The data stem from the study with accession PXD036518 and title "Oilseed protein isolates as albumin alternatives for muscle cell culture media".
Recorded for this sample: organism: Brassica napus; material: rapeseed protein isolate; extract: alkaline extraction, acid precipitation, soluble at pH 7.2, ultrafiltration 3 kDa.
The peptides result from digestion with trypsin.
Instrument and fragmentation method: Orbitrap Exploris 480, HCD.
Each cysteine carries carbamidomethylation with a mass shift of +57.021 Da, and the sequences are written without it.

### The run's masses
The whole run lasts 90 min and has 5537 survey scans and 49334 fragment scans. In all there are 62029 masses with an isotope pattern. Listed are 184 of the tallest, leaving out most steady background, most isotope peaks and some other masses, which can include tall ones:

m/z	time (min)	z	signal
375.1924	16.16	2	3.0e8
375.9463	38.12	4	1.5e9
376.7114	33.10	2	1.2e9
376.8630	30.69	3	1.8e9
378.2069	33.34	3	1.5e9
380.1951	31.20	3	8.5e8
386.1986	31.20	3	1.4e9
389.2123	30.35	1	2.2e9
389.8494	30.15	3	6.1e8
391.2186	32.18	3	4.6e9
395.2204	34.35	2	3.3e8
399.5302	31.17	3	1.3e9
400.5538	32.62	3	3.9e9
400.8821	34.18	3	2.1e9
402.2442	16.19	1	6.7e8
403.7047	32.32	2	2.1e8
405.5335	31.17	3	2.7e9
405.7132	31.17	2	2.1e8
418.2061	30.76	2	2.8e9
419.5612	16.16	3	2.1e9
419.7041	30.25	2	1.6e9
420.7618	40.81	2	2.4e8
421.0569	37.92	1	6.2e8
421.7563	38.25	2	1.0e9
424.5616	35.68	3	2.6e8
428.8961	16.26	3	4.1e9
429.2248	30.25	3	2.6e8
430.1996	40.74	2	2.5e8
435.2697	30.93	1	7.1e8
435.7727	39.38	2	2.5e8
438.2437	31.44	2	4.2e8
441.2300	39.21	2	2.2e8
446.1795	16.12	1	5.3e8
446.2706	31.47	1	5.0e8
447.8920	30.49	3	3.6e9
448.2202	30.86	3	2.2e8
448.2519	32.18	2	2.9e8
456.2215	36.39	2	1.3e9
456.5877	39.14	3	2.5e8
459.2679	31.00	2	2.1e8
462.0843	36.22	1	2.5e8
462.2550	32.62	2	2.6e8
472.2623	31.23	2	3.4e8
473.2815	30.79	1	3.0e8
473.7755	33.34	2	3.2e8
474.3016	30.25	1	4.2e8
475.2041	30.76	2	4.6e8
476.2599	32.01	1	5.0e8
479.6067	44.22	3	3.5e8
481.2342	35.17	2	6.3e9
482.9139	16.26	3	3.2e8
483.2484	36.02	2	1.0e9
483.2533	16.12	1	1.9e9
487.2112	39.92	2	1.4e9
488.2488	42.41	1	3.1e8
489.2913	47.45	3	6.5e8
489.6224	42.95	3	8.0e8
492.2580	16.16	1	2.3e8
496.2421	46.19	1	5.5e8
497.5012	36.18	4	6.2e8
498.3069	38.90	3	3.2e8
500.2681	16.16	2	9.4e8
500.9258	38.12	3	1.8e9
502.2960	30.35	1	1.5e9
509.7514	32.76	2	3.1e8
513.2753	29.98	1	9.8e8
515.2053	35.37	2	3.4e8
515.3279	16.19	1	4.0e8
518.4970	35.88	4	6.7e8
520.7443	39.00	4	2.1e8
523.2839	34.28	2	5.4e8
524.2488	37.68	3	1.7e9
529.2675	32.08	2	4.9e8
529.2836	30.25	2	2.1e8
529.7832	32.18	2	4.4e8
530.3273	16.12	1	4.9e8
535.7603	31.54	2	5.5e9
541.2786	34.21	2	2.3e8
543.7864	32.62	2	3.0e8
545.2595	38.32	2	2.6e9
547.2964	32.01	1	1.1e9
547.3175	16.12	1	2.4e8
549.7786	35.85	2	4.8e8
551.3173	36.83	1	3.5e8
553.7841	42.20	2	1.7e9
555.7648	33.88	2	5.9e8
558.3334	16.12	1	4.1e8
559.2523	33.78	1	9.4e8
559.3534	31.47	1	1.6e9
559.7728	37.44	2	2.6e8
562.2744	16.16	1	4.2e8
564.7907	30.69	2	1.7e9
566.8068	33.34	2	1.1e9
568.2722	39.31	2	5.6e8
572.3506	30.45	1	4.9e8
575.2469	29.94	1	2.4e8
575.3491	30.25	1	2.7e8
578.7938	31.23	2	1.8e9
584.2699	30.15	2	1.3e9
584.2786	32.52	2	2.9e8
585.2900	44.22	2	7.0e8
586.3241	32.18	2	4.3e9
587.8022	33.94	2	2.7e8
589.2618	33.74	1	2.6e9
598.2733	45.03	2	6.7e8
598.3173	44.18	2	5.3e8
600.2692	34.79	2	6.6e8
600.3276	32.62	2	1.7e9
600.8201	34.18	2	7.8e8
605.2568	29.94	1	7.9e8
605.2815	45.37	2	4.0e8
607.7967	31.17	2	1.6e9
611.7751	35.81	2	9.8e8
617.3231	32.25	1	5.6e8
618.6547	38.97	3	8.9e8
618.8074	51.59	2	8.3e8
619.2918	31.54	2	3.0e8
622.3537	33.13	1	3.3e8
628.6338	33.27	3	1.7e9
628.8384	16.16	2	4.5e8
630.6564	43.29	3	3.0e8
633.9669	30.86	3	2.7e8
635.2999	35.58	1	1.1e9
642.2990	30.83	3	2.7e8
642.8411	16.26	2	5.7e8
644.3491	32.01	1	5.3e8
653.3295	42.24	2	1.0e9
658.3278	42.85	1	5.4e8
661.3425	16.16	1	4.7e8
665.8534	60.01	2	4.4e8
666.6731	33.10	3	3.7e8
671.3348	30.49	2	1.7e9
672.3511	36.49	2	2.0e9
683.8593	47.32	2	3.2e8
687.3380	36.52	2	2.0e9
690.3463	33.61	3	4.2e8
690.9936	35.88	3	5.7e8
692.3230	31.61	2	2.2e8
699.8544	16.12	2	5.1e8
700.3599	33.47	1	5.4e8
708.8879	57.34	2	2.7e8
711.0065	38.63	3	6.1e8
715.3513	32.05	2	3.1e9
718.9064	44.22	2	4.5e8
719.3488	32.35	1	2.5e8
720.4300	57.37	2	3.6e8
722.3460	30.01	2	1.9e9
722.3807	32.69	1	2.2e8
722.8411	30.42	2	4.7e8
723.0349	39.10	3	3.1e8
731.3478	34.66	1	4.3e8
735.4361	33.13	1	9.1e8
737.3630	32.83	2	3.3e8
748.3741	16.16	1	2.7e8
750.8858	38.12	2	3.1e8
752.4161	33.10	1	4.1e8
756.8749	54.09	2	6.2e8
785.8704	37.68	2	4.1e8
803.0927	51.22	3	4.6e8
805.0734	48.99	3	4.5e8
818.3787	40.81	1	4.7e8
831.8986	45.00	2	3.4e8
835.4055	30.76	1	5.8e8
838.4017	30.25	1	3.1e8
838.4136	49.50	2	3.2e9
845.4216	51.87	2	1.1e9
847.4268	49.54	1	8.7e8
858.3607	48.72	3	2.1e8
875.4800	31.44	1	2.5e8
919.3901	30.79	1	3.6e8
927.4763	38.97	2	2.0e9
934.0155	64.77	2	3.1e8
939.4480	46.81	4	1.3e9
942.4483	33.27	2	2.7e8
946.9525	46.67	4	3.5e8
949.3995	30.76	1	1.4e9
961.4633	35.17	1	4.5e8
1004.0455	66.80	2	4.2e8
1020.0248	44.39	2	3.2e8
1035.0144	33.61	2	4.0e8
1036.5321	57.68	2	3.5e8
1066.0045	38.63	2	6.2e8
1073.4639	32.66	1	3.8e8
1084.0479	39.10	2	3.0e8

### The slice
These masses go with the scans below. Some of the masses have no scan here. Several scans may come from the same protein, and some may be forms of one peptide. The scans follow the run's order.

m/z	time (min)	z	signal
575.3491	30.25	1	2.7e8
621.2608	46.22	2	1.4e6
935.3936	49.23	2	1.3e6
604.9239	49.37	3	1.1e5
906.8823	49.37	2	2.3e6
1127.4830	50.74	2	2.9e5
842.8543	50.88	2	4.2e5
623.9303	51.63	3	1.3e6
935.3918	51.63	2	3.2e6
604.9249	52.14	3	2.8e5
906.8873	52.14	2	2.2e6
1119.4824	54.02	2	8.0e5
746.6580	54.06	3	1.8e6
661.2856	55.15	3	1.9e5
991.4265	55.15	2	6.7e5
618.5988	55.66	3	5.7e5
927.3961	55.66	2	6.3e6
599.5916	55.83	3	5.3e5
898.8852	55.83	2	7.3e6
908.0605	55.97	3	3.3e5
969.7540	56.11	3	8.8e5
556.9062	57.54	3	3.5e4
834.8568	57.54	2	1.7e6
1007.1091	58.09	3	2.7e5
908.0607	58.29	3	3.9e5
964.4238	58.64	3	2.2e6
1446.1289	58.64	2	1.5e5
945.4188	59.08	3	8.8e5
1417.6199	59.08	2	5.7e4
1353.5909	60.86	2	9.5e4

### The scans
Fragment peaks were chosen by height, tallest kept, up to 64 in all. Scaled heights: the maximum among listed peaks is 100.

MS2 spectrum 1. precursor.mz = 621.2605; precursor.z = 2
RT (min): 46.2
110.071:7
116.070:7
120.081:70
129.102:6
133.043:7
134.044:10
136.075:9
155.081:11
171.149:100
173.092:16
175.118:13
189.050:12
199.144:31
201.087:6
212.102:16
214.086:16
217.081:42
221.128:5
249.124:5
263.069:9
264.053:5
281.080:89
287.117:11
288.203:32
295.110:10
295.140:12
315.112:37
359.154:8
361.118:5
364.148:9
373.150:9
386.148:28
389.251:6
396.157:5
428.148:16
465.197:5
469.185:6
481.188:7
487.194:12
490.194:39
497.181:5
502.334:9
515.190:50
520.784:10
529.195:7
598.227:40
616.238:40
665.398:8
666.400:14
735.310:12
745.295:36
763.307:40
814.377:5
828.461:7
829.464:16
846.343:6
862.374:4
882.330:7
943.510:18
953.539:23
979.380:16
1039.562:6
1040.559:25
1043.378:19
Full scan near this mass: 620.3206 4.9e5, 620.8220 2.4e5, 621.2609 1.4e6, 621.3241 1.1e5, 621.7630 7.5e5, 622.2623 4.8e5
Annotated peaks:
- 120.081: imm(F)
- 133.043: imm(C(cam))
- 134.044: y1+
- 171.149: a2+
- 199.144: b2+
- 217.081: y2-CH4SO+
- 263.069: y2-H2O+
- 281.080: y2+
- 315.112: int PGC
- 361.118: int CAE
- 364.148: y3-CH4SO+
- 386.148: int PGCA
- 396.157: int TFM[Oxidation]
- 428.148: y3+
- 465.197: y4-CH4SO+
- 515.190: int PGCAE
- 529.195: y4+
- 616.238: int PGCAET
- 814.377: b8+
- 882.330: y8-CH4SO+
- 979.380: y9-CH4SO+
- 1043.378: y9+
Sequence: VVPGCAETFM[Oxidation]D (confidence 0.99)

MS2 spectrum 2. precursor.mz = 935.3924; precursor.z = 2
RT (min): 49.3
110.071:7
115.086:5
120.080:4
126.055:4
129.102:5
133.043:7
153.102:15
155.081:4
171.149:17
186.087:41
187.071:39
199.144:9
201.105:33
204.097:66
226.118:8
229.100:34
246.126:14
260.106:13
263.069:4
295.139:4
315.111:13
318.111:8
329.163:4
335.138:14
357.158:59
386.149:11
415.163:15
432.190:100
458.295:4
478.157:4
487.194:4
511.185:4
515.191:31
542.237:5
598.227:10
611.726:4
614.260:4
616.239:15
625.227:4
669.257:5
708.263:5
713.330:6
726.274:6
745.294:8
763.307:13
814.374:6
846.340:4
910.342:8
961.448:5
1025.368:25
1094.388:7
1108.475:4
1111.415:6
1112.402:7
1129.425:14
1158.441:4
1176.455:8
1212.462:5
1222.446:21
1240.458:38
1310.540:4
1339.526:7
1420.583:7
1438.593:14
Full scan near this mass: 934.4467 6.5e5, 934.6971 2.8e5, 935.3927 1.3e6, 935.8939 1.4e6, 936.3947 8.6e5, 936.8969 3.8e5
Annotated peaks:
- 120.080: imm(F)
- 133.043: imm(C(cam))
- 171.149: a2+
- 186.087: y2-H2O+
- 187.071: y2-NH3+
- 199.144: b2+
- 204.097: y2+
- 315.111: int PGC
- 318.111: y3-NH3+
- 335.138: y3+
- 357.158: int QPM
- 386.149: int PGCA
- 415.163: y4-NH3+
- 432.190: y4+
- 478.157: int M[Oxidation]DSQ
- 511.185: int TFM[Oxidation]D
- 515.191: int PGCAE
- 616.239: int PGCAET
- 713.330: b7+
- 814.374: b8+
- 961.448: b9+
- 1108.475: b10+
- 1310.540: b12+
- 1339.526: y12-H2O+
- 1420.583: b13-H2O+
- 1438.593: b13+
Sequence: VVPGCAETFM[Oxidation]DSQPMQG (confidence 0.99)

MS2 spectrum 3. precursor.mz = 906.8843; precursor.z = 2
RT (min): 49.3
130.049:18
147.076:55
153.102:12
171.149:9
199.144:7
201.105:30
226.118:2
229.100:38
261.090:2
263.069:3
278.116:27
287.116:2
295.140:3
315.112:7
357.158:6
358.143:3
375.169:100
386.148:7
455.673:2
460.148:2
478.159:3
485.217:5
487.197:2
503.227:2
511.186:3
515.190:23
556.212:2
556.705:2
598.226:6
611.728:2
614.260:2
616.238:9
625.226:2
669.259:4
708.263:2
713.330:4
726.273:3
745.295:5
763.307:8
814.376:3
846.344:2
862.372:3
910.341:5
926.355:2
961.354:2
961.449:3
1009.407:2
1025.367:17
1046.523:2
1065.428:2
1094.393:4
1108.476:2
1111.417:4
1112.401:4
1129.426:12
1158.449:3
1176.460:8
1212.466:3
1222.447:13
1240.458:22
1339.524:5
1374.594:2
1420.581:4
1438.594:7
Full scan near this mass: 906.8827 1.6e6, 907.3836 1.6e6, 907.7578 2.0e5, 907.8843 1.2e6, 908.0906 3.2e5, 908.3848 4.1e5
Against scan 2, the neutral mass is about 57.02 Da lighter. Shared peaks include that scan's b2+, b7+, b8+, b9+, b10+ and b13+. Shifted by that mass: that scan's y2+ to 147.076 (y1+ here), y3+ to 278.116 (y2+ here), y4+ to 375.169 (y3+ here).
Annotated peaks:
- 130.049: y1-NH3+
- 147.076: y1+
- 171.149: a2+
- 199.144: b2+
- 201.105: int PM-CO
- 226.118: int QP
- 229.100: int PM
- 261.090: y2-NH3+
- 263.069: int M[Oxidation]D
- 278.116: y2+
- 315.112: int PGC
- 357.158: y3-H2O+
- 358.143: y3-NH3+
- 375.169: y3+
- 386.148: int PGCA
- 478.159: int M[Oxidation]DSQ
- 485.217: y4-H2O+
- 503.227: y4+
- 511.186: int TFM[Oxidation]D
- 515.190: int PGCAE
- 616.238: int PGCAET
- 713.330: b7+
- 814.376: b8+
- 961.449: b9+
- 1108.476: b10+
- 1374.594: b13-CH4SO+
- 1420.581: b13-H2O+
- 1438.594: b13+
Sequence: VVPGCAETFM[Oxidation]DSQPMQ (confidence 0.99)

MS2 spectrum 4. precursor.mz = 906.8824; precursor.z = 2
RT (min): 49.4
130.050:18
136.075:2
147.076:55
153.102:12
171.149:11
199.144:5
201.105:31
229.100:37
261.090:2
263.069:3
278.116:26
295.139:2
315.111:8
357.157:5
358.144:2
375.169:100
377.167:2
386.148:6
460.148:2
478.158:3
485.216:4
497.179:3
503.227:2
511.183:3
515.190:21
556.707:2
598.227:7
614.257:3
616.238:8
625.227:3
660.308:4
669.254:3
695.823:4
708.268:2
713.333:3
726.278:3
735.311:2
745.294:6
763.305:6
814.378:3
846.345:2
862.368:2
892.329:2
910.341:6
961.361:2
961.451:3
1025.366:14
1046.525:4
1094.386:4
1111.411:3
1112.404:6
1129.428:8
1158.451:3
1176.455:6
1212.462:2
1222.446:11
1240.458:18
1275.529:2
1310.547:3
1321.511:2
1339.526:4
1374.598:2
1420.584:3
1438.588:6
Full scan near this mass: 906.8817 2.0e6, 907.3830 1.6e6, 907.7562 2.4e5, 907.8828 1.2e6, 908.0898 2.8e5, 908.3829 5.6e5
Same precursor as scan 3 and at about the same time. Recurring here: that scan's b7+, b8+, b9+, b13+, y1+, y2+, y3+ and y4+.
Annotated peaks:
- 130.050: y1-NH3+
- 147.076: y1+
- 171.149: a2+
- 199.144: b2+
- 201.105: int PM-CO
- 229.100: int PM
- 261.090: y2-NH3+
- 263.069: int M[Oxidation]D
- 278.116: y2+
- 315.111: int PGC
- 357.157: y3-H2O+
- 358.144: y3-NH3+
- 375.169: y3+
- 386.148: int PGCA
- 478.158: int M[Oxidation]DSQ
- 485.216: y4-H2O+
- 503.227: y4+
- 511.183: int TFM[Oxidation]D
- 515.190: int PGCAE
- 616.238: int PGCAET
- 713.333: b7+
- 814.378: b8+
- 961.451: b9+
- 1212.462: y10-NH3+
- 1310.547: b12+
- 1374.598: b13-CH4SO+
- 1420.584: b13-H2O+
- 1438.588: b13+
Sequence: VVPGCAETFM[Oxidation]DSQPMQ (confidence 0.99)

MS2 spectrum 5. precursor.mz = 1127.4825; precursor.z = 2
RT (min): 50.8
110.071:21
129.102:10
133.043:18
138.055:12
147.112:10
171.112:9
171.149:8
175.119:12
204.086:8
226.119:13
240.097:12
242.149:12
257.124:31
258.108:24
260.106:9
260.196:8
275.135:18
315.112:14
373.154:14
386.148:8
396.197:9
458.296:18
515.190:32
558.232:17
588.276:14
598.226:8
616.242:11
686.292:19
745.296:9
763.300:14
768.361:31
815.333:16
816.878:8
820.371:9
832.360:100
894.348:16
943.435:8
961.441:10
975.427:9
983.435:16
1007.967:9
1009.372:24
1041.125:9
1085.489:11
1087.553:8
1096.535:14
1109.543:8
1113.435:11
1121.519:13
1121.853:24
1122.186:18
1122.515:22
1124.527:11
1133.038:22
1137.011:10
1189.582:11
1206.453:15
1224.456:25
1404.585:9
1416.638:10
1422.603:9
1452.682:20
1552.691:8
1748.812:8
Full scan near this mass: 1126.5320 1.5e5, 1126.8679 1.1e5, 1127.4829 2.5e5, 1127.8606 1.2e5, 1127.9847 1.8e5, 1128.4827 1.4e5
Annotated peaks:
- 133.043: imm(C(cam))
- 171.149: a2+
- 257.124: y2-H2O+
- 258.108: y2-NH3+
- 275.135: y2+
- 315.112: int PGC
- 373.154: int QPM[Oxidation]
- 386.148: int PGCA
- 515.190: int PGCAE
- 558.232: int PM[Oxidation]QGQ
- 588.276: y5+
- 616.242: int PGCAET
- 686.292: int PM[Oxidation]QGQQ
- 768.361: y7-CH4SO+
- 815.333: y7-NH3+
- 832.360: y7+
- 943.435: b9-H2O+
- 961.441: b9+
- 1404.585: b13-H2O+
- 1422.603: b13+
Sequence: VVPGCAETFMDSQPM[Oxidation]QGQQQ (confidence 0.55); else VVPGCAETFMDSQP[Oxidation]MQGQQQ (confidence 0.05); else something else (confidence 0.40)
These differ only in where the modification sits.

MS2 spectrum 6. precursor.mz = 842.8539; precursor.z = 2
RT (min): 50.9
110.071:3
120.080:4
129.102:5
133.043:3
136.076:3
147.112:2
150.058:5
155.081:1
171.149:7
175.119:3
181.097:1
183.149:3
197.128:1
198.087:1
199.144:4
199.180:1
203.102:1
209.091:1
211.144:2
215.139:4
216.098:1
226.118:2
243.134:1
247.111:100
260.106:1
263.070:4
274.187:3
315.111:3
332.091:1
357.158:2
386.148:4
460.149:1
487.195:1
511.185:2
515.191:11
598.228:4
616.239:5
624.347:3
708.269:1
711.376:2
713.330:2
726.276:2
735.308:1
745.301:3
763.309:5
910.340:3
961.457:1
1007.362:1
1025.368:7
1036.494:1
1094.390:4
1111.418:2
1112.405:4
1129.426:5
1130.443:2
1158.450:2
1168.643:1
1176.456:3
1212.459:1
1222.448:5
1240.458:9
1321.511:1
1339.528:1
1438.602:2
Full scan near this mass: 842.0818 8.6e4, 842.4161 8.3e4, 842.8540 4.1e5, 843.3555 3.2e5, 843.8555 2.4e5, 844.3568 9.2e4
Compared with scan 4, this peptide measures about 128.06 Da lighter. Recurring here: that scan's b2+, b7+, b9+ and b13+. Shifted by that mass: that scan's y2+ to 150.058 (y1+ here), y3+ to 247.111 (y2+ here).
Annotated peaks:
- 120.080: imm(F)
- 133.043: imm(C(cam))
- 150.058: y1+
- 155.081: int PG
- 171.149: a2+
- 197.128: int VP
- 198.087: int SQ-H2O
- 199.144: b2+
- 216.098: int SQ
- 226.118: int QP
- 247.111: y2+
- 263.070: int M[Oxidation]D
- 315.111: int PGC
- 357.158: y3-H2O+
- 386.148: int PGCA
- 511.185: int TFM[Oxidation]D
- 515.191: int PGCAE
- 616.239: int PGCAET
- 713.330: b7+
- 961.457: b9+
- 1438.602: b13+
Sequence: VVPGCAETFM[Oxidation]DSQPM (confidence 0.55); else VVP[Oxidation]GCAETFMDSQPM (confidence 0.05); else something else (confidence 0.40)
These differ only in where the modification sits.

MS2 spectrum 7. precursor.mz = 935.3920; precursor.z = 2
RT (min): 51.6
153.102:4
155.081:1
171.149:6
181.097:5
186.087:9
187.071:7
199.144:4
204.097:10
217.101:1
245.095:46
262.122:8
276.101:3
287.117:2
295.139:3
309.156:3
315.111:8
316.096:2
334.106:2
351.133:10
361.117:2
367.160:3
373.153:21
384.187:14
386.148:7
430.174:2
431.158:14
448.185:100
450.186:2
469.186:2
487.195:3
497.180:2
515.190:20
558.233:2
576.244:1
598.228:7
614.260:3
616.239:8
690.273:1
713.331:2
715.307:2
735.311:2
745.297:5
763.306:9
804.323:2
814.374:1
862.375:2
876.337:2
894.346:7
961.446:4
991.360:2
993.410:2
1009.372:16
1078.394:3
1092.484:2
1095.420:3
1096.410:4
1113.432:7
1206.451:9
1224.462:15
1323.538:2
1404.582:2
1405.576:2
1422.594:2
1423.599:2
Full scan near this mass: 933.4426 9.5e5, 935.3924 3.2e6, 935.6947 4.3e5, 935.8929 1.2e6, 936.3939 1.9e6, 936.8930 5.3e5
Same precursor as scan 2, but 2 min later. A modification may sit on another residue here, which would move the fragments between the two sites. Shared peaks include scan 2's b2+, b7+, b8+, b9+ and y2+.
Annotated peaks:
- 171.149: a2+
- 186.087: y2-H2O+
- 187.071: y2-NH3+
- 199.144: b2+
- 204.097: y2+
- 315.111: int PGC
- 334.106: y3-NH3+
- 351.133: y3+
- 361.117: int CAE
- 373.153: int QPM[Oxidation]
- 384.187: y4-CH4SO+
- 386.148: int PGCA
- 430.174: y4-H2O+
- 431.158: y4-NH3+
- 448.185: y4+
- 515.190: int PGCAE
- 576.244: y5+
- 616.239: int PGCAET
- 713.331: b7+
- 814.374: b8+
- 961.446: b9+
- 1092.484: b10+
- 1404.582: b13-H2O+
- 1405.576: b13-NH3+
- 1422.594: b13+
- 1423.599: b13+ 13C
Sequence: VVPGCAETFMDSQPM[Oxidation]QG (confidence 0.98)

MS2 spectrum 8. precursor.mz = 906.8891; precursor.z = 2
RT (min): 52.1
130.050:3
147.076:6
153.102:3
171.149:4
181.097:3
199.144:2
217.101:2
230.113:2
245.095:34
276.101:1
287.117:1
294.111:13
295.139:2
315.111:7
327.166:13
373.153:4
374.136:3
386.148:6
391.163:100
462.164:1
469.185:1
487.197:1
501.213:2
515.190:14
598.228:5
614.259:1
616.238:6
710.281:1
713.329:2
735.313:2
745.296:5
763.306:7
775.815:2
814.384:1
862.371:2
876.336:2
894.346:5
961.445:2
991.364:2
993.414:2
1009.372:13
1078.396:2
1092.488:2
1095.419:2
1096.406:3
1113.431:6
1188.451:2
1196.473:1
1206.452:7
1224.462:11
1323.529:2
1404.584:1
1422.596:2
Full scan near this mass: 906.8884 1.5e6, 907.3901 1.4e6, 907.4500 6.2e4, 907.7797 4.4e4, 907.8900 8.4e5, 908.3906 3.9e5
The same precursor as scan 3, but 3 min later. A modification may sit on another residue here, which would move the fragments between the two sites. The peaks in common include scan 3's b2+, b7+, b8+, b9+ and y1+.
Annotated peaks:
- 130.050: y1-NH3+
- 147.076: y1+
- 171.149: a2+
- 199.144: b2+
- 217.101: int PM[Oxidation]-CO
- 230.113: y2-CH4SO+
- 245.095: int PM[Oxidation]
- 276.101: y2-H2O+
- 294.111: y2+
- 315.111: int PGC
- 327.166: y3-CH4SO+
- 373.153: y3-H2O+
- 374.136: y3-NH3+
- 386.148: int PGCA
- 391.163: y3+
- 462.164: int CAET
- 501.213: y4-H2O+
- 515.190: int PGCAE
- 616.238: int PGCAET
- 713.329: b7+
- 814.384: b8+
- 961.445: b9+
- 1092.488: b10+
- 1404.584: b13-H2O+
- 1422.596: b13+
Sequence: VVPGCAETFMDSQPM[Oxidation]Q (confidence 0.90)

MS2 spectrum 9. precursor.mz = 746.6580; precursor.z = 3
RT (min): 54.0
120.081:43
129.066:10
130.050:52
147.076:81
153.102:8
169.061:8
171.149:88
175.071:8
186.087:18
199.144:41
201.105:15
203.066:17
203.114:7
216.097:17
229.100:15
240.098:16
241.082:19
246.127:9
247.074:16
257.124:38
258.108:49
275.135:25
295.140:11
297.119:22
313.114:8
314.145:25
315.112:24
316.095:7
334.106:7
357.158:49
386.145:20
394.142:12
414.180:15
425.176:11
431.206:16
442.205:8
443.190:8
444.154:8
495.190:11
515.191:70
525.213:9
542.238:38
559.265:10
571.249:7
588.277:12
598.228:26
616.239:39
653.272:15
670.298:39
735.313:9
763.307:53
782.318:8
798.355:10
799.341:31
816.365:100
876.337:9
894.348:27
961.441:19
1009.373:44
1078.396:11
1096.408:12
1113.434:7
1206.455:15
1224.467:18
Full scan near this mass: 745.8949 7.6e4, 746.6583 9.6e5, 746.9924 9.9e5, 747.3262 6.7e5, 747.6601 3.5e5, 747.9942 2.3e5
Against scan 7, the neutral mass is about 368.18 Da heavier. Shared peaks include scan 7's b2+ and b9+. Moved by the same mass: scan 7's y4+ to 816.365 (y7+ here).
Annotated peaks:
- 120.081: imm(F)
- 129.066: y1-H2O+
- 130.050: y1-NH3+
- 147.076: y1+
- 171.149: a2+
- 199.144: b2+
- 257.124: y2-H2O+
- 258.108: y2-NH3+
- 275.135: y2+
- 314.145: int QGQ
- 315.112: int PGC
- 316.095: int MDS-H2O
- 334.106: int MDS
- 357.158: int QPM
- 386.145: int PGCA
- 394.142: int FMD
- 414.180: int VPGC
- 442.205: y4-H2O+
- 443.190: y4-NH3+
- 495.190: int TFMD
- 515.191: int PGCAE
- 542.238: int PMQGQ
- 571.249: y5-NH3+
- 588.277: y5+
- 616.239: int PGCAET
- 670.298: int PMQGQQ
- 799.341: y7-NH3+
- 816.365: y7+
- 961.441: b9+
Sequence: VVPGCAETFMDSQPMQGQQQ (confidence 0.90)

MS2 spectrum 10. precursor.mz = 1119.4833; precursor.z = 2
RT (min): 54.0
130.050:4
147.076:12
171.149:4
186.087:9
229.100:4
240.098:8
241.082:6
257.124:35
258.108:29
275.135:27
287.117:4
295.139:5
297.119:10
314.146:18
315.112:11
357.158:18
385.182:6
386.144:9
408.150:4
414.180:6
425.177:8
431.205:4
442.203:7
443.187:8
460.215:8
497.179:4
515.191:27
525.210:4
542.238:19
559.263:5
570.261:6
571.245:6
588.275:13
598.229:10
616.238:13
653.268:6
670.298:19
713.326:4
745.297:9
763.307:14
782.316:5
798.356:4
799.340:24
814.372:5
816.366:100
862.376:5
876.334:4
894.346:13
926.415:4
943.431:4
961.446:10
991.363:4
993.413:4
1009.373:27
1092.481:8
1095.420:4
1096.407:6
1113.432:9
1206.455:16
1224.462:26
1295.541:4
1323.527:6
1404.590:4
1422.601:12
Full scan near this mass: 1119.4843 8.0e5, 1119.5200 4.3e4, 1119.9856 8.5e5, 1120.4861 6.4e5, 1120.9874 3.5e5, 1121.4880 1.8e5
The same neutral mass as scan 9, in a different charge state and at about the same time. Recurring here: that scan's b9+, y1+, y2+, y5+ and y7+.
Annotated peaks:
- 130.050: y1-NH3+
- 147.076: y1+
- 171.149: a2+
- 257.124: y2-H2O+
- 258.108: y2-NH3+
- 275.135: y2+
- 314.146: int QGQ
- 315.112: int PGC
- 357.158: int QPM
- 385.182: y3-H2O+
- 414.180: int VPGC
- 442.203: y4-H2O+
- 443.187: y4-NH3+
- 460.215: y4+
- 515.191: int PGCAE
- 542.238: int PMQGQ
- 571.245: y5-NH3+
- 588.275: y5+
- 616.238: int PGCAET
- 670.298: int PMQGQQ
- 713.326: b7+
- 799.340: y7-NH3+
- 814.372: b8+
- 816.366: y7+
- 943.431: b9-H2O+
- 961.446: b9+
- 1092.481: b10+
- 1404.590: b13-H2O+
- 1422.601: b13+
Sequence: VVPGCAETFMDSQPMQGQQQ (confidence 0.90)

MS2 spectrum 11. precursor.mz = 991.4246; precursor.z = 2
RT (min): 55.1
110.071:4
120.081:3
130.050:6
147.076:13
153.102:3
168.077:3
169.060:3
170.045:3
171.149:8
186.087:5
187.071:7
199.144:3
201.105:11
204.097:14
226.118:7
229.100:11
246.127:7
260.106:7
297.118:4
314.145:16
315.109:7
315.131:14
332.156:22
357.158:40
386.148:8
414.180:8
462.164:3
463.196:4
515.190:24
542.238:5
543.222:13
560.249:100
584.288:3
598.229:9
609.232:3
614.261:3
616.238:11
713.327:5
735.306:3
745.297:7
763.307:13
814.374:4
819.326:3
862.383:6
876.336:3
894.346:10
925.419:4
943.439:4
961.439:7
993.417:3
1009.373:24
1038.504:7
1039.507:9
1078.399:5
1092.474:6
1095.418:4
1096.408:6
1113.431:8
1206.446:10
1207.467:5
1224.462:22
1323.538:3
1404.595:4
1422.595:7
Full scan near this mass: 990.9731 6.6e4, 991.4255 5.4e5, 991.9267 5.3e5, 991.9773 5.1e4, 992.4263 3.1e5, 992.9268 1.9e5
Relative to scan 10, the neutral mass is about 256.12 Da lighter. Shared peaks include scan 10's b7+, b8+, b9+, b10+, b13+ and y1+. Moved by the same mass: that scan's y4+ to 204.097 (y2+ here), y5+ to 332.156 (y3+ here), y7+ to 560.249 (y5+ here).
Annotated peaks:
- 120.081: imm(F)
- 130.050: y1-NH3+
- 147.076: y1+
- 171.149: a2+
- 186.087: y2-H2O+
- 187.071: y2-NH3+
- 199.144: b2+
- 201.105: int PM-CO
- 204.097: y2+
- 226.118: int QP
- 229.100: int PM
- 260.106: int MQ
- 314.145: y3-H2O+
- 315.109: int PGC
- 315.131: y3-NH3+
- 332.156: y3+
- 357.158: int QPM
- 386.148: int PGCA
- 414.180: int VPGC
- 462.164: int CAET
- 463.196: y4+
- 515.190: int PGCAE
- 543.222: y5-NH3+
- 560.249: y5+
- 584.288: b6+
- 616.238: int PGCAET
- 713.327: b7+
- 814.374: b8+
- 943.439: b9-H2O+
- 961.439: b9+
- 1092.474: b10+
- 1404.595: b13-H2O+
- 1422.595: b13+
Sequence: VVPGCAETFMDSQPMQGQ (confidence 0.99)

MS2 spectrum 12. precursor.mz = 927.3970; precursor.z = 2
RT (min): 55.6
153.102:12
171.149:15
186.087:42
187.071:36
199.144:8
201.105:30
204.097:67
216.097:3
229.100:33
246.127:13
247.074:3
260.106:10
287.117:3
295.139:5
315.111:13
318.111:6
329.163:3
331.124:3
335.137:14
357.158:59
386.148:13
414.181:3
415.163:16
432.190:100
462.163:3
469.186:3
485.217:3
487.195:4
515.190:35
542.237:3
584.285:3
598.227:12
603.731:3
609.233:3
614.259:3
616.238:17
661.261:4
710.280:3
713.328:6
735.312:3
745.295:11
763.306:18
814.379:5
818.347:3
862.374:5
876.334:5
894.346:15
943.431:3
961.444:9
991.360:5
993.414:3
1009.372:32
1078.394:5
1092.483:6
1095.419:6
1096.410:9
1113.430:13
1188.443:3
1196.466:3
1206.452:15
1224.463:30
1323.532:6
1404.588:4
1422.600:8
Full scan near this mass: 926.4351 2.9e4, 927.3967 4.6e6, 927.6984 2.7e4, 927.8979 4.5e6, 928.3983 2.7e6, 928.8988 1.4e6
Compared with scan 7, this peptide measures about 15.99 Da lighter. Recurring here: that scan's b2+, b7+, b8+, b9+, b10+, b13+ and y2+. Moved by the same mass: that scan's y3+ to 335.137, y4+ to 432.190.
Annotated peaks:
- 171.149: a2+
- 186.087: y2-H2O+
- 187.071: y2-NH3+
- 199.144: b2+
- 204.097: y2+
- 315.111: int PGC
- 318.111: y3-NH3+
- 331.124: int DSQ
- 335.137: y3+
- 357.158: int QPM
- 386.148: int PGCA
- 414.181: y4-H2O+
- 415.163: y4-NH3+
- 432.190: y4+
- 462.163: int CAET
- 485.217: int QPMQ
- 515.190: int PGCAE
- 584.285: b6+
- 616.238: int PGCAET
- 713.328: b7+
- 814.379: b8+
- 943.431: b9-H2O+
- 961.444: b9+
- 1092.483: b10+
- 1323.532: y12-H2O+
- 1404.588: b13-H2O+
- 1422.600: b13+
Sequence: VVPGCAETFMDSQPMQG (confidence 0.99)

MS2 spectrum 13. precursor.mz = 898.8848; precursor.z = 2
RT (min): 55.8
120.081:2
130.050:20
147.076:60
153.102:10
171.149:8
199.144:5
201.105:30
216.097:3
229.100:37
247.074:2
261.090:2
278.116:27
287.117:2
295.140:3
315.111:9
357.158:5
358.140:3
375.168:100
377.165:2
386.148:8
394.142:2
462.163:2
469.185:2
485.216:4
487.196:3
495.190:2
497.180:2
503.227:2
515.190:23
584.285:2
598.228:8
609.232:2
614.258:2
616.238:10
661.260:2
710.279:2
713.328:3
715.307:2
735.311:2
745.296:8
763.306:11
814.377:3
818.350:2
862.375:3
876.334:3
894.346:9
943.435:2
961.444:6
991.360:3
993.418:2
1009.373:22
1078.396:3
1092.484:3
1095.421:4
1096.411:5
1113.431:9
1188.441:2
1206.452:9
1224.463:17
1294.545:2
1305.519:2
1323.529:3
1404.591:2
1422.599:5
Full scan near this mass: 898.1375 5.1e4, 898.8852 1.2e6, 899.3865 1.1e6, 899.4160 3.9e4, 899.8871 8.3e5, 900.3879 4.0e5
Compared with scan 4, the neutral mass is about 16.00 Da lighter. Shared peaks include that scan's b2+, b7+, b8+, b9+, y1+, y2+, y3+ and y4+. Shifted by that mass: that scan's b12+ to 1294.545, b13+ to 1422.599.
Annotated peaks:
- 120.081: imm(F)
- 130.050: y1-NH3+
- 147.076: y1+
- 171.149: a2+
- 199.144: b2+
- 201.105: int PM-CO
- 216.097: int SQ
- 229.100: int PM
- 247.074: int MD
- 261.090: y2-NH3+
- 278.116: y2+
- 315.111: int PGC
- 357.158: y3-H2O+
- 358.140: y3-NH3+
- 375.168: y3+
- 386.148: int PGCA
- 394.142: int FMD
- 462.163: int CAET
- 485.216: y4-H2O+
- 495.190: int TFMD
- 503.227: y4+
- 515.190: int PGCAE
- 584.285: b6+
- 616.238: int PGCAET
- 713.328: b7+
- 814.377: b8+
- 943.435: b9-H2O+
- 961.444: b9+
- 1092.484: b10+
- 1294.545: b12+
- 1404.591: b13-H2O+
- 1422.599: b13+
Sequence: VVPGCAETFMDSQPMQ (confidence 0.99)

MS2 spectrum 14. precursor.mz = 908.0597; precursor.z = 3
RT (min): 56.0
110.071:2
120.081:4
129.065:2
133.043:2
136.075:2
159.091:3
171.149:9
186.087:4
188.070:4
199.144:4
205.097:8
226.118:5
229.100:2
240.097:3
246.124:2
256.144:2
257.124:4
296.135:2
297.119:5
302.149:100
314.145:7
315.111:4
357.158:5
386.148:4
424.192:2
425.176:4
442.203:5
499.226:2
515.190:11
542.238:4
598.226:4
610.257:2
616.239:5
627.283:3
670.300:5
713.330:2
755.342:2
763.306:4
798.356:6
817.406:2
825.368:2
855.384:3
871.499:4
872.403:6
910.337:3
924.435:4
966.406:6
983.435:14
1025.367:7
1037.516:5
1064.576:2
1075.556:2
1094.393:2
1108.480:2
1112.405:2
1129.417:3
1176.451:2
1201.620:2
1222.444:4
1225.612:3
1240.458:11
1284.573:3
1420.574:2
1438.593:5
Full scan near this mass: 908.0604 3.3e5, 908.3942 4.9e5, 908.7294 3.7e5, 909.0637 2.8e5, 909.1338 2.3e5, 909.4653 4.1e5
Compared with scan 2, the neutral mass is about 852.39 Da heavier. Shared peaks include that scan's b2+, b7+, b10+ and b13+. Moved by the same mass: scan 2's y4+ to 1284.573 (y11+ here).
Annotated peaks:
- 120.081: imm(F)
- 133.043: imm(C(cam))
- 159.091: imm(W)
- 171.149: a2+
- 186.087: int QG
- 199.144: b2+
- 205.097: y1+
- 226.118: int QP
- 229.100: int PM
- 257.124: int QQ
- 302.149: y2+
- 314.145: int QGQ
- 315.111: int PGC
- 357.158: int QPM
- 386.148: int PGCA
- 442.203: int QGQQ
- 515.190: int PGCAE
- 542.238: int PMQGQ
- 616.239: int PGCAET
- 670.300: int PMQGQQ
- 713.330: b7+
- 1108.480: b10+
- 1284.573: y11+
- 1420.574: b13-H2O+
- 1438.593: b13+
Sequence: VVPGCAETFM[Oxidation]DSQPMQGQQQGQPW (confidence 0.85); else VVP[Oxidation]GCAETFMDSQPMQGQQQGQPW (confidence 0.05)
These differ only in where the modification sits.

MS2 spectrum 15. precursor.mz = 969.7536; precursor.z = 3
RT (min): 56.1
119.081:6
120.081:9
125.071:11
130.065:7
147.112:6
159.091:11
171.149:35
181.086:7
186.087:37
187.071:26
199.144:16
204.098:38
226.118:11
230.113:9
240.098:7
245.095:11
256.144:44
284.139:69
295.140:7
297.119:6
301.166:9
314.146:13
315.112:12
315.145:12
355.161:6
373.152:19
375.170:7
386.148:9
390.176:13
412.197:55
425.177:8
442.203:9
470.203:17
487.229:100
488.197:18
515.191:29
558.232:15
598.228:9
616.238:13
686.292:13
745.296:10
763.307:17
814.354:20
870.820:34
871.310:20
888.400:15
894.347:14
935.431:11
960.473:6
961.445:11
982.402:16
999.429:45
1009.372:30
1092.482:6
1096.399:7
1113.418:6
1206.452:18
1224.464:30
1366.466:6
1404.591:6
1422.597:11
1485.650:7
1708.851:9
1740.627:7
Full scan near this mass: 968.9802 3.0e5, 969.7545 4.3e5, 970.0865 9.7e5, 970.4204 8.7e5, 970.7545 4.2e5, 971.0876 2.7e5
Relative to scan 14, this peptide measures about 185.08 Da heavier. Shared peaks include that scan's b2+. Moved by the same mass: scan 14's y1+ to 390.176 (y3+ here), y2+ to 487.229 (y4+ here).
Annotated peaks:
- 120.081: imm(F)
- 159.091: imm(W)
- 171.149: a2+
- 186.087: y2-H2O+
- 187.071: y2-NH3+
- 199.144: b2+
- 204.098: y2+
- 314.146: int QGQ
- 315.112: int PGC
- 373.152: y3-NH3+
- 386.148: int PGCA
- 390.176: y3+
- 412.197: int QPW
- 442.203: int QGQQ
- 470.203: y4-NH3+
- 487.229: y4+
- 515.191: int PGCAE
- 558.232: int PM[Oxidation]QGQ
- 616.238: int PGCAET
- 686.292: int PM[Oxidation]QGQQ
- 961.445: b9+
- 1092.482: b10+
- 1404.591: b13-H2O+
- 1422.597: b13+
- 1485.650: y13+
Sequence: VVPGCAETFMDSQPM[Oxidation]QGQQQGQPWQG (confidence 0.80); else VVPGCAETFMDSQP[Oxidation]MQGQQQGQPWQG (confidence 0.05)
These differ only in where the modification sits.

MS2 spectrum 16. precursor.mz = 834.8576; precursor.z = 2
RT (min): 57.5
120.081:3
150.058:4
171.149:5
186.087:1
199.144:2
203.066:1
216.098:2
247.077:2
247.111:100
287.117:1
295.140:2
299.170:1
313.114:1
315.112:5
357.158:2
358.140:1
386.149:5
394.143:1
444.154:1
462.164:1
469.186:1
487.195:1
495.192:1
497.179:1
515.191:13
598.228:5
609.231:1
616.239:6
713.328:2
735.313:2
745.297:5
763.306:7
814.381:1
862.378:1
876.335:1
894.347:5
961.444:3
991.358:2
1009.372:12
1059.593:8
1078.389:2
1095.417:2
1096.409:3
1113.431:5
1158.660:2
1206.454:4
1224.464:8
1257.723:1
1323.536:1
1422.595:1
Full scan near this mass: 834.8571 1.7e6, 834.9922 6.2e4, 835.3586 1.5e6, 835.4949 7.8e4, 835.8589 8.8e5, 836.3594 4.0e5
Against scan 13, this peptide measures about 128.05 Da lighter. The peaks in common include that scan's b2+, b7+, b8+, b9+ and b13+. Moved by the same mass: that scan's y2+ to 150.058 (y1+ here), y3+ to 247.111 (y2+ here).
Annotated peaks:
- 120.081: imm(F)
- 150.058: y1+
- 171.149: a2+
- 199.144: b2+
- 203.066: int DS
- 216.098: int SQ
- 247.111: y2+
- 315.112: int PGC
- 357.158: y3-H2O+
- 358.140: y3-NH3+
- 386.149: int PGCA
- 394.143: int FMD
- 462.164: int CAET
- 495.192: int TFMD
- 515.191: int PGCAE
- 616.239: int PGCAET
- 713.328: b7+
- 814.381: b8+
- 961.444: b9+
- 1422.595: b13+
Sequence: VVPGCAETFMDSQPM (confidence 0.85); else something else (confidence 0.15)

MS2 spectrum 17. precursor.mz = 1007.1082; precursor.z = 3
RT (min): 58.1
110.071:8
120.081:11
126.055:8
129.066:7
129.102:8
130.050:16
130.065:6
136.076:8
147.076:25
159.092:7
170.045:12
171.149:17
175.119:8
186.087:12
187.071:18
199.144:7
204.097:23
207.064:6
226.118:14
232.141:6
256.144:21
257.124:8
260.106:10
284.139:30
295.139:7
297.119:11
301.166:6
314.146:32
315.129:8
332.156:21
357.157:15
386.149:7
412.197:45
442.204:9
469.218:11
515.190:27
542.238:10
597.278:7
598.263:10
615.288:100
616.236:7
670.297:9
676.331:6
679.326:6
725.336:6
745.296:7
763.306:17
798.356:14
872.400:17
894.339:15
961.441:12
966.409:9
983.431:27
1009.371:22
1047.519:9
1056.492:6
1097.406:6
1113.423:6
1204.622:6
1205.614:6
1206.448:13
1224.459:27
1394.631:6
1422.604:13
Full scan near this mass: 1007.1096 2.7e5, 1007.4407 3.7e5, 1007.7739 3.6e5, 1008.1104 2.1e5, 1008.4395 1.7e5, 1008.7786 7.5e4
Compared with scan 9, the neutral mass is about 781.35 Da heavier. Recurring here: that scan's b2+, b9+ and y1+. Moved by the same mass: that scan's y2+ to 1056.492 (y9+ here).
Annotated peaks:
- 120.081: imm(F)
- 129.066: y1-H2O+
- 130.050: y1-NH3+
- 147.076: y1+
- 159.092: imm(W)
- 171.149: a2+
- 186.087: y2-H2O+
- 187.071: y2-NH3+
- 199.144: b2+
- 204.097: y2+
- 314.146: y3-H2O+
- 315.129: y3-NH3+
- 332.156: y3+
- 357.157: int QPM
- 386.149: int PGCA
- 412.197: int QPW
- 442.204: int QGQQ
- 469.218: int GQPW
- 515.190: int PGCAE
- 542.238: int PMQGQ
- 598.263: y5-NH3+
- 615.288: y5+
- 616.236: int PGCAET
- 670.297: int PMQGQQ
- 961.441: b9+
- 1056.492: y9+
- 1422.604: b13+
Sequence: VVPGCAETFMDSQPMQGQQQGQPWQGQ (confidence 0.90)

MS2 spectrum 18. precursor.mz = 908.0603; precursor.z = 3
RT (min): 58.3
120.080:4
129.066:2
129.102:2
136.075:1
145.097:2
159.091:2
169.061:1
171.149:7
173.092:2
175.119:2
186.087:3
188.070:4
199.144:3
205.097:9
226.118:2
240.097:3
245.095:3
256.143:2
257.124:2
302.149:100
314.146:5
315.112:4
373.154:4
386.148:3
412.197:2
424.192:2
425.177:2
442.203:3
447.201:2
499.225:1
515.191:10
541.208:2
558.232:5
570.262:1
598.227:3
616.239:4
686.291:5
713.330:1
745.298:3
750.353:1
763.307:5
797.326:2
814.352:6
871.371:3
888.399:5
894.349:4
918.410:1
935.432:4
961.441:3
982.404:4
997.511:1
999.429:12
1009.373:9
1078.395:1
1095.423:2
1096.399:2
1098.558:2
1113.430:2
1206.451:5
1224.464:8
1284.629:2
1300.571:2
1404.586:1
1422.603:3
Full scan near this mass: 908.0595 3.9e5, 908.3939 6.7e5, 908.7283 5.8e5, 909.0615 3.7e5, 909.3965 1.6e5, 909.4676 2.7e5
Same precursor as scan 14, but 2 min later. A modification may sit on another residue here, which would move the fragments between the two sites. Shared peaks include scan 14's b2+, b7+, y1+ and y2+.
Annotated peaks:
- 120.080: imm(F)
- 159.091: imm(W)
- 171.149: a2+
- 186.087: int QG
- 199.144: b2+
- 205.097: y1+
- 226.118: int QP
- 245.095: int PM[Oxidation]
- 257.124: int QQ
- 302.149: y2+
- 314.146: int QGQ
- 315.112: int PGC
- 373.154: int QPM[Oxidation]
- 386.148: int PGCA
- 412.197: y3-H2O+
- 442.203: int QGQQ
- 515.191: int PGCAE
- 558.232: int PM[Oxidation]QGQ
- 616.239: int PGCAET
- 686.291: int PM[Oxidation]QGQQ
- 713.330: b7+
- 961.441: b9+
- 1300.571: y11+
- 1404.586: b13-H2O+
- 1422.603: b13+
Sequence: VVPGCAETFMDSQPM[Oxidation]QGQQQGQPW (confidence 0.85); else VVPGCAETFMDSQP[Oxidation]MQGQQQGQPW (confidence 0.05)
These differ only in where the modification sits.

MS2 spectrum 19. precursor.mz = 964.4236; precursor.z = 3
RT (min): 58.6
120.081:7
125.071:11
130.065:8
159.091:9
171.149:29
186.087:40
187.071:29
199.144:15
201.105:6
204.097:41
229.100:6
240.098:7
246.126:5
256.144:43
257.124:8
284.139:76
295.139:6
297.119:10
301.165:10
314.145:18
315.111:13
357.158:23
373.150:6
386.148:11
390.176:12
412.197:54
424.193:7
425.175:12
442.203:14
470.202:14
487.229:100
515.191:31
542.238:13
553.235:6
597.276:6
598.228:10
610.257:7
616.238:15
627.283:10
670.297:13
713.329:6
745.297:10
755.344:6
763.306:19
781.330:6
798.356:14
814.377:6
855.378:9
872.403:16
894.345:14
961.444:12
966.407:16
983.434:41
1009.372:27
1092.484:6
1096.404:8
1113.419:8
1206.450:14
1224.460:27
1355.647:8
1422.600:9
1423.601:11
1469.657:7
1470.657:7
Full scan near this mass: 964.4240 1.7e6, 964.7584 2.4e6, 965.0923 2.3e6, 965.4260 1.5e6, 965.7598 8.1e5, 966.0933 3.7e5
Against scan 17, the neutral mass is about 128.05 Da lighter. The peaks in common include scan 17's b2+, b9+ and b13+. Moved by the same mass: that scan's y3+ to 204.097 (y2+ here), y5+ to 487.229 (y4+ here).
Annotated peaks:
- 120.081: imm(F)
- 159.091: imm(W)
- 171.149: a2+
- 186.087: y2-H2O+
- 187.071: y2-NH3+
- 199.144: b2+
- 204.097: y2+
- 314.145: int QGQ
- 315.111: int PGC
- 357.158: int QPM
- 373.150: y3-NH3+
- 386.148: int PGCA
- 390.176: y3+
- 412.197: int QPW
- 442.203: int QGQQ
- 470.202: y4-NH3+
- 487.229: y4+
- 515.191: int PGCAE
- 542.238: int PMQGQ
- 616.238: int PGCAET
- 670.297: int PMQGQQ
- 713.329: b7+
- 814.377: b8+
- 961.444: b9+
- 1092.484: b10+
- 1422.600: b13+
- 1423.601: b13+ 13C
- 1469.657: y13+
- 1470.657: y13+ 13C
Sequence: VVPGCAETFMDSQPMQGQQQGQPWQG (confidence 0.90)

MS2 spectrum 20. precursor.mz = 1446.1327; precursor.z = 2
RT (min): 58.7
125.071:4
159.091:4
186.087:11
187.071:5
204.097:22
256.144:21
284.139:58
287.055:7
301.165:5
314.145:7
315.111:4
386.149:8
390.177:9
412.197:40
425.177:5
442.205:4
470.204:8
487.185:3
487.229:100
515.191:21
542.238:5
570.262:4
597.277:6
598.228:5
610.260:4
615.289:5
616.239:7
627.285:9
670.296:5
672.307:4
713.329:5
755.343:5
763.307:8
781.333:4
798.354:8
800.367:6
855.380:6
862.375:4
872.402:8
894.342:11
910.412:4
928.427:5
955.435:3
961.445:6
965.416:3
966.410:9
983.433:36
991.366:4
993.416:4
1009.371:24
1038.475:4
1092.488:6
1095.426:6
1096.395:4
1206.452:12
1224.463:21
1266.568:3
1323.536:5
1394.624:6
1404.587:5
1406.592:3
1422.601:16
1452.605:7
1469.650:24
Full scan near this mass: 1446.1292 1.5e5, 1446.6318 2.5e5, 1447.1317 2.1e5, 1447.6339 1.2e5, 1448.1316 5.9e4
The same neutral mass as scan 19, in a different charge state and at about the same time. The peaks in common include scan 19's b7+, b9+, b10+, b13+, y2+, y3+, y4+ and y13+.
Annotated peaks:
- 159.091: imm(W)
- 186.087: y2-H2O+
- 187.071: y2-NH3+
- 204.097: y2+
- 314.145: int QGQ
- 315.111: int PGC
- 386.149: int PGCA
- 390.177: y3+
- 412.197: int QPW
- 442.205: int QGQQ
- 470.204: y4-NH3+
- 487.229: y4+
- 515.191: int PGCAE
- 542.238: int PMQGQ
- 615.289: y5+
- 616.239: int PGCAET
- 670.296: int PMQGQQ
- 672.307: y6+
- 713.329: b7+
- 800.367: y7+
- 928.427: y8+
- 961.445: b9+
- 1092.488: b10+
- 1404.587: b13-H2O+
- 1422.601: b13+
- 1469.650: y13+
Sequence: VVPGCAETFMDSQPMQGQQQGQPWQG (confidence 0.90)

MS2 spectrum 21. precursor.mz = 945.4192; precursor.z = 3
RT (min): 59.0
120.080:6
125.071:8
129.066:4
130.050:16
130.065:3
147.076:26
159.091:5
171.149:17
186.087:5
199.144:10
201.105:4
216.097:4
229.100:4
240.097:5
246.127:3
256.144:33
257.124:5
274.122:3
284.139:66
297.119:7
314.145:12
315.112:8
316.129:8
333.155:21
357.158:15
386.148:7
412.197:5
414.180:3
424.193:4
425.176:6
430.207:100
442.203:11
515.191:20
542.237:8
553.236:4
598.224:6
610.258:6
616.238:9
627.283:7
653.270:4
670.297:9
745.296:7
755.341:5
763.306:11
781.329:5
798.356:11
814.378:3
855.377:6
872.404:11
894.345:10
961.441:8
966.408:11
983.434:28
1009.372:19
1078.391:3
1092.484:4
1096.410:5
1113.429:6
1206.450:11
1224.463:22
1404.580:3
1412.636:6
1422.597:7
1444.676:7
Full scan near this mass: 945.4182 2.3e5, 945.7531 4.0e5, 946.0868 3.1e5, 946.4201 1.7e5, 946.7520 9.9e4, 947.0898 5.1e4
Relative to scan 19, the neutral mass is about 57.01 Da lighter. Shared peaks include that scan's b2+, b8+, b9+, b10+ and b13+. Shifted by that mass: that scan's y3+ to 333.155 (y2+ here), y4+ to 430.207 (y3+ here), y13+ to 1412.636 (y12+ here).
Annotated peaks:
- 120.080: imm(F)
- 129.066: y1-H2O+
- 130.050: y1-NH3+
- 147.076: y1+
- 159.091: imm(W)
- 171.149: a2+
- 199.144: b2+
- 314.145: int QGQ
- 315.112: int PGC
- 316.129: y2-NH3+
- 333.155: y2+
- 357.158: int QPM
- 386.148: int PGCA
- 412.197: y3-H2O+
- 414.180: int VPGC
- 430.207: y3+
- 442.203: int QGQQ
- 515.191: int PGCAE
- 542.237: int PMQGQ
- 616.238: int PGCAET
- 670.297: int PMQGQQ
- 814.378: b8+
- 961.441: b9+
- 1092.484: b10+
- 1404.580: b13-H2O+
- 1412.636: y12+
- 1422.597: b13+
Sequence: VVPGCAETFMDSQPMQGQQQGQPWQ (confidence 0.90)

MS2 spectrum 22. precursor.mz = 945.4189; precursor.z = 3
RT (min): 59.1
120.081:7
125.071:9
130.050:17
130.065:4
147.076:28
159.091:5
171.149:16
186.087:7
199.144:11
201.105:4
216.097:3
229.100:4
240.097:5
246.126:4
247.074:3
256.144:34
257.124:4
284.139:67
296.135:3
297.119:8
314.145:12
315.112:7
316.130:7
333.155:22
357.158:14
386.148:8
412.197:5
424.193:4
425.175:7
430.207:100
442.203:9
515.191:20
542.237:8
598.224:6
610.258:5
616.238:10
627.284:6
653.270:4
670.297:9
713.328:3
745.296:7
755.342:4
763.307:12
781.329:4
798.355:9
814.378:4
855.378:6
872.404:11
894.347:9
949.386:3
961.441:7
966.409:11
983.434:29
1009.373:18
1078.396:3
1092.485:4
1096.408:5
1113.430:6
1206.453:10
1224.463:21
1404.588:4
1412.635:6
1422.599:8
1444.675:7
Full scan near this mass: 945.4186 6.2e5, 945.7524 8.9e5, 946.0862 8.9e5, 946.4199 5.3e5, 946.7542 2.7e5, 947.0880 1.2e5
The same precursor as scan 21 and at about the same time. Recurring here: that scan's b8+, b9+, b10+, b13+, y1+, y2+, y3+ and y12+.
Annotated peaks:
- 120.081: imm(F)
- 130.050: y1-NH3+
- 147.076: y1+
- 159.091: imm(W)
- 171.149: a2+
- 199.144: b2+
- 314.145: int QGQ
- 315.112: int PGC
- 316.130: y2-NH3+
- 333.155: y2+
- 357.158: int QPM
- 386.148: int PGCA
- 412.197: y3-H2O+
- 430.207: y3+
- 442.203: int QGQQ
- 515.191: int PGCAE
- 542.237: int PMQGQ
- 616.238: int PGCAET
- 670.297: int PMQGQQ
- 713.328: b7+
- 814.378: b8+
- 961.441: b9+
- 1092.485: b10+
- 1404.588: b13-H2O+
- 1412.635: y12+
- 1422.599: b13+
Sequence: VVPGCAETFMDSQPMQGQQQGQPWQ (confidence 0.90)

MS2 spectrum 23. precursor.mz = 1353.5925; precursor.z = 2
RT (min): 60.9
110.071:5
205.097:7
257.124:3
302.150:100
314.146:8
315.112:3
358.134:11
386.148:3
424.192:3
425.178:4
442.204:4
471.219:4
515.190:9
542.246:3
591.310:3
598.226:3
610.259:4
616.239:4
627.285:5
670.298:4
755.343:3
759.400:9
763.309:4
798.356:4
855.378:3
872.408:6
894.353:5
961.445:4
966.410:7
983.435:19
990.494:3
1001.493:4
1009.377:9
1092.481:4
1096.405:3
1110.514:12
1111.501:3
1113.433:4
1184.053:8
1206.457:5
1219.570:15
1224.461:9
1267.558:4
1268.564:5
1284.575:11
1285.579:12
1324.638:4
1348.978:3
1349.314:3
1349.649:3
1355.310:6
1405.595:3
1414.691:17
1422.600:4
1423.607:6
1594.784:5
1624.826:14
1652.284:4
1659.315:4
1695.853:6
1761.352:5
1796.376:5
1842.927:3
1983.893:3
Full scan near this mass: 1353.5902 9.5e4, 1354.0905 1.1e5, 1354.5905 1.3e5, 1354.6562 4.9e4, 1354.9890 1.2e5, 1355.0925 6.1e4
Relative to scan 14, this peptide measures about 15.99 Da lighter. The peaks in common include that scan's y1+, y2+ and y11+. Shifted by that mass: scan 14's b10+ to 1092.481, b13+ to 1422.600.
Annotated peaks:
- 205.097: y1+
- 302.150: y2+
- 314.146: int QGQ
- 315.112: int PGC
- 386.148: int PGCA
- 442.204: int QGQQ
- 515.190: int PGCAE
- 616.239: int PGCAET
- 670.298: int PMQGQQ
- 961.445: b9+
- 1092.481: b10+
- 1267.558: y11-NH3+
- 1268.564: y11-NH3+ 13C
- 1284.575: y11+
- 1285.579: y11+ 13C
- 1422.600: b13+
- 1423.607: b13+ 13C
Sequence: VVPGCAETFMDSQPMQGQQQGQPW (confidence 0.60); else something else (confidence 0.40)

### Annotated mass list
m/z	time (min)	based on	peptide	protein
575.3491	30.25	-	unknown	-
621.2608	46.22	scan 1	VVPGCAETFM[Oxidation]D	CRU1
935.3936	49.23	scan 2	VVPGCAETFM[Oxidation]DSQPMQG	CRU1
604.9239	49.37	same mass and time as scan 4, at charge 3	VVPGCAETFM[Oxidation]DSQPMQ	CRU1
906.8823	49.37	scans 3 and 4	VVPGCAETFM[Oxidation]DSQPMQ	CRU1
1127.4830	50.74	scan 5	VVPGCAETFMDSQPM[Oxidation]QGQQQ (uncertain)	CRU1, if the peptide is right
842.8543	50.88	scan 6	VVPGCAETFM[Oxidation]DSQPM (uncertain)	CRU1, if the peptide is right
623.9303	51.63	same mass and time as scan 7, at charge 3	VVPGCAETFMDSQPM[Oxidation]QG	CRU1
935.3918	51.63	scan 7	VVPGCAETFMDSQPM[Oxidation]QG	CRU1
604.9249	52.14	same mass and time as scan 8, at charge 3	VVPGCAETFMDSQPM[Oxidation]Q	CRU1
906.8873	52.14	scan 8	VVPGCAETFMDSQPM[Oxidation]Q	CRU1
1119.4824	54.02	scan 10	VVPGCAETFMDSQPMQGQQQ	CRU1
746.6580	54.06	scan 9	VVPGCAETFMDSQPMQGQQQ	CRU1
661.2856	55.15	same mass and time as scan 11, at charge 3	VVPGCAETFMDSQPMQGQ	CRU1
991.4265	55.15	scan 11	VVPGCAETFMDSQPMQGQ	CRU1
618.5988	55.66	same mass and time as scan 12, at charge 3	VVPGCAETFMDSQPMQG	CRU1
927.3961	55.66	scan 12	VVPGCAETFMDSQPMQG	CRU1
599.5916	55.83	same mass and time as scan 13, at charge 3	VVPGCAETFMDSQPMQ	CRU1
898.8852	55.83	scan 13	VVPGCAETFMDSQPMQ	CRU1
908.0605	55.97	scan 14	VVPGCAETFM[Oxidation]DSQPMQGQQQGQPW (site uncertain)	CRU1
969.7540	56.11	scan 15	VVPGCAETFMDSQPM[Oxidation]QGQQQGQPWQG (site uncertain)	CRU1
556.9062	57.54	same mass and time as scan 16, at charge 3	VVPGCAETFMDSQPM	CRU1
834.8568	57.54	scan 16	VVPGCAETFMDSQPM	CRU1
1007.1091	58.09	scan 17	VVPGCAETFMDSQPMQGQQQGQPWQGQ	CRU1
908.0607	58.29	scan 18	VVPGCAETFMDSQPM[Oxidation]QGQQQGQPW (site uncertain)	CRU1
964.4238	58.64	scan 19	VVPGCAETFMDSQPMQGQQQGQPWQG	CRU1
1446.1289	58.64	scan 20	VVPGCAETFMDSQPMQGQQQGQPWQG	CRU1
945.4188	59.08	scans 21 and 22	VVPGCAETFMDSQPMQGQQQGQPWQ	CRU1
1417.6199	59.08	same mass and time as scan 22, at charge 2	VVPGCAETFMDSQPMQGQQQGQPWQ	CRU1
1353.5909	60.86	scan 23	VVPGCAETFMDSQPMQGQQQGQPW (uncertain)	CRU1, if the peptide is right

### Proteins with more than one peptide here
- Scans 1, 2, 3, 4, 7, 8, 9, 10, 11, 12, 13, 14, 15, 16, 17, 18, 19, 20, 21 and 22: 10 peptides of Cruciferin CRU1 (CRU1, P33525). These scans cover residues 109-135 of its 509 residues. Scans 5, 6 and 23 may belong here too.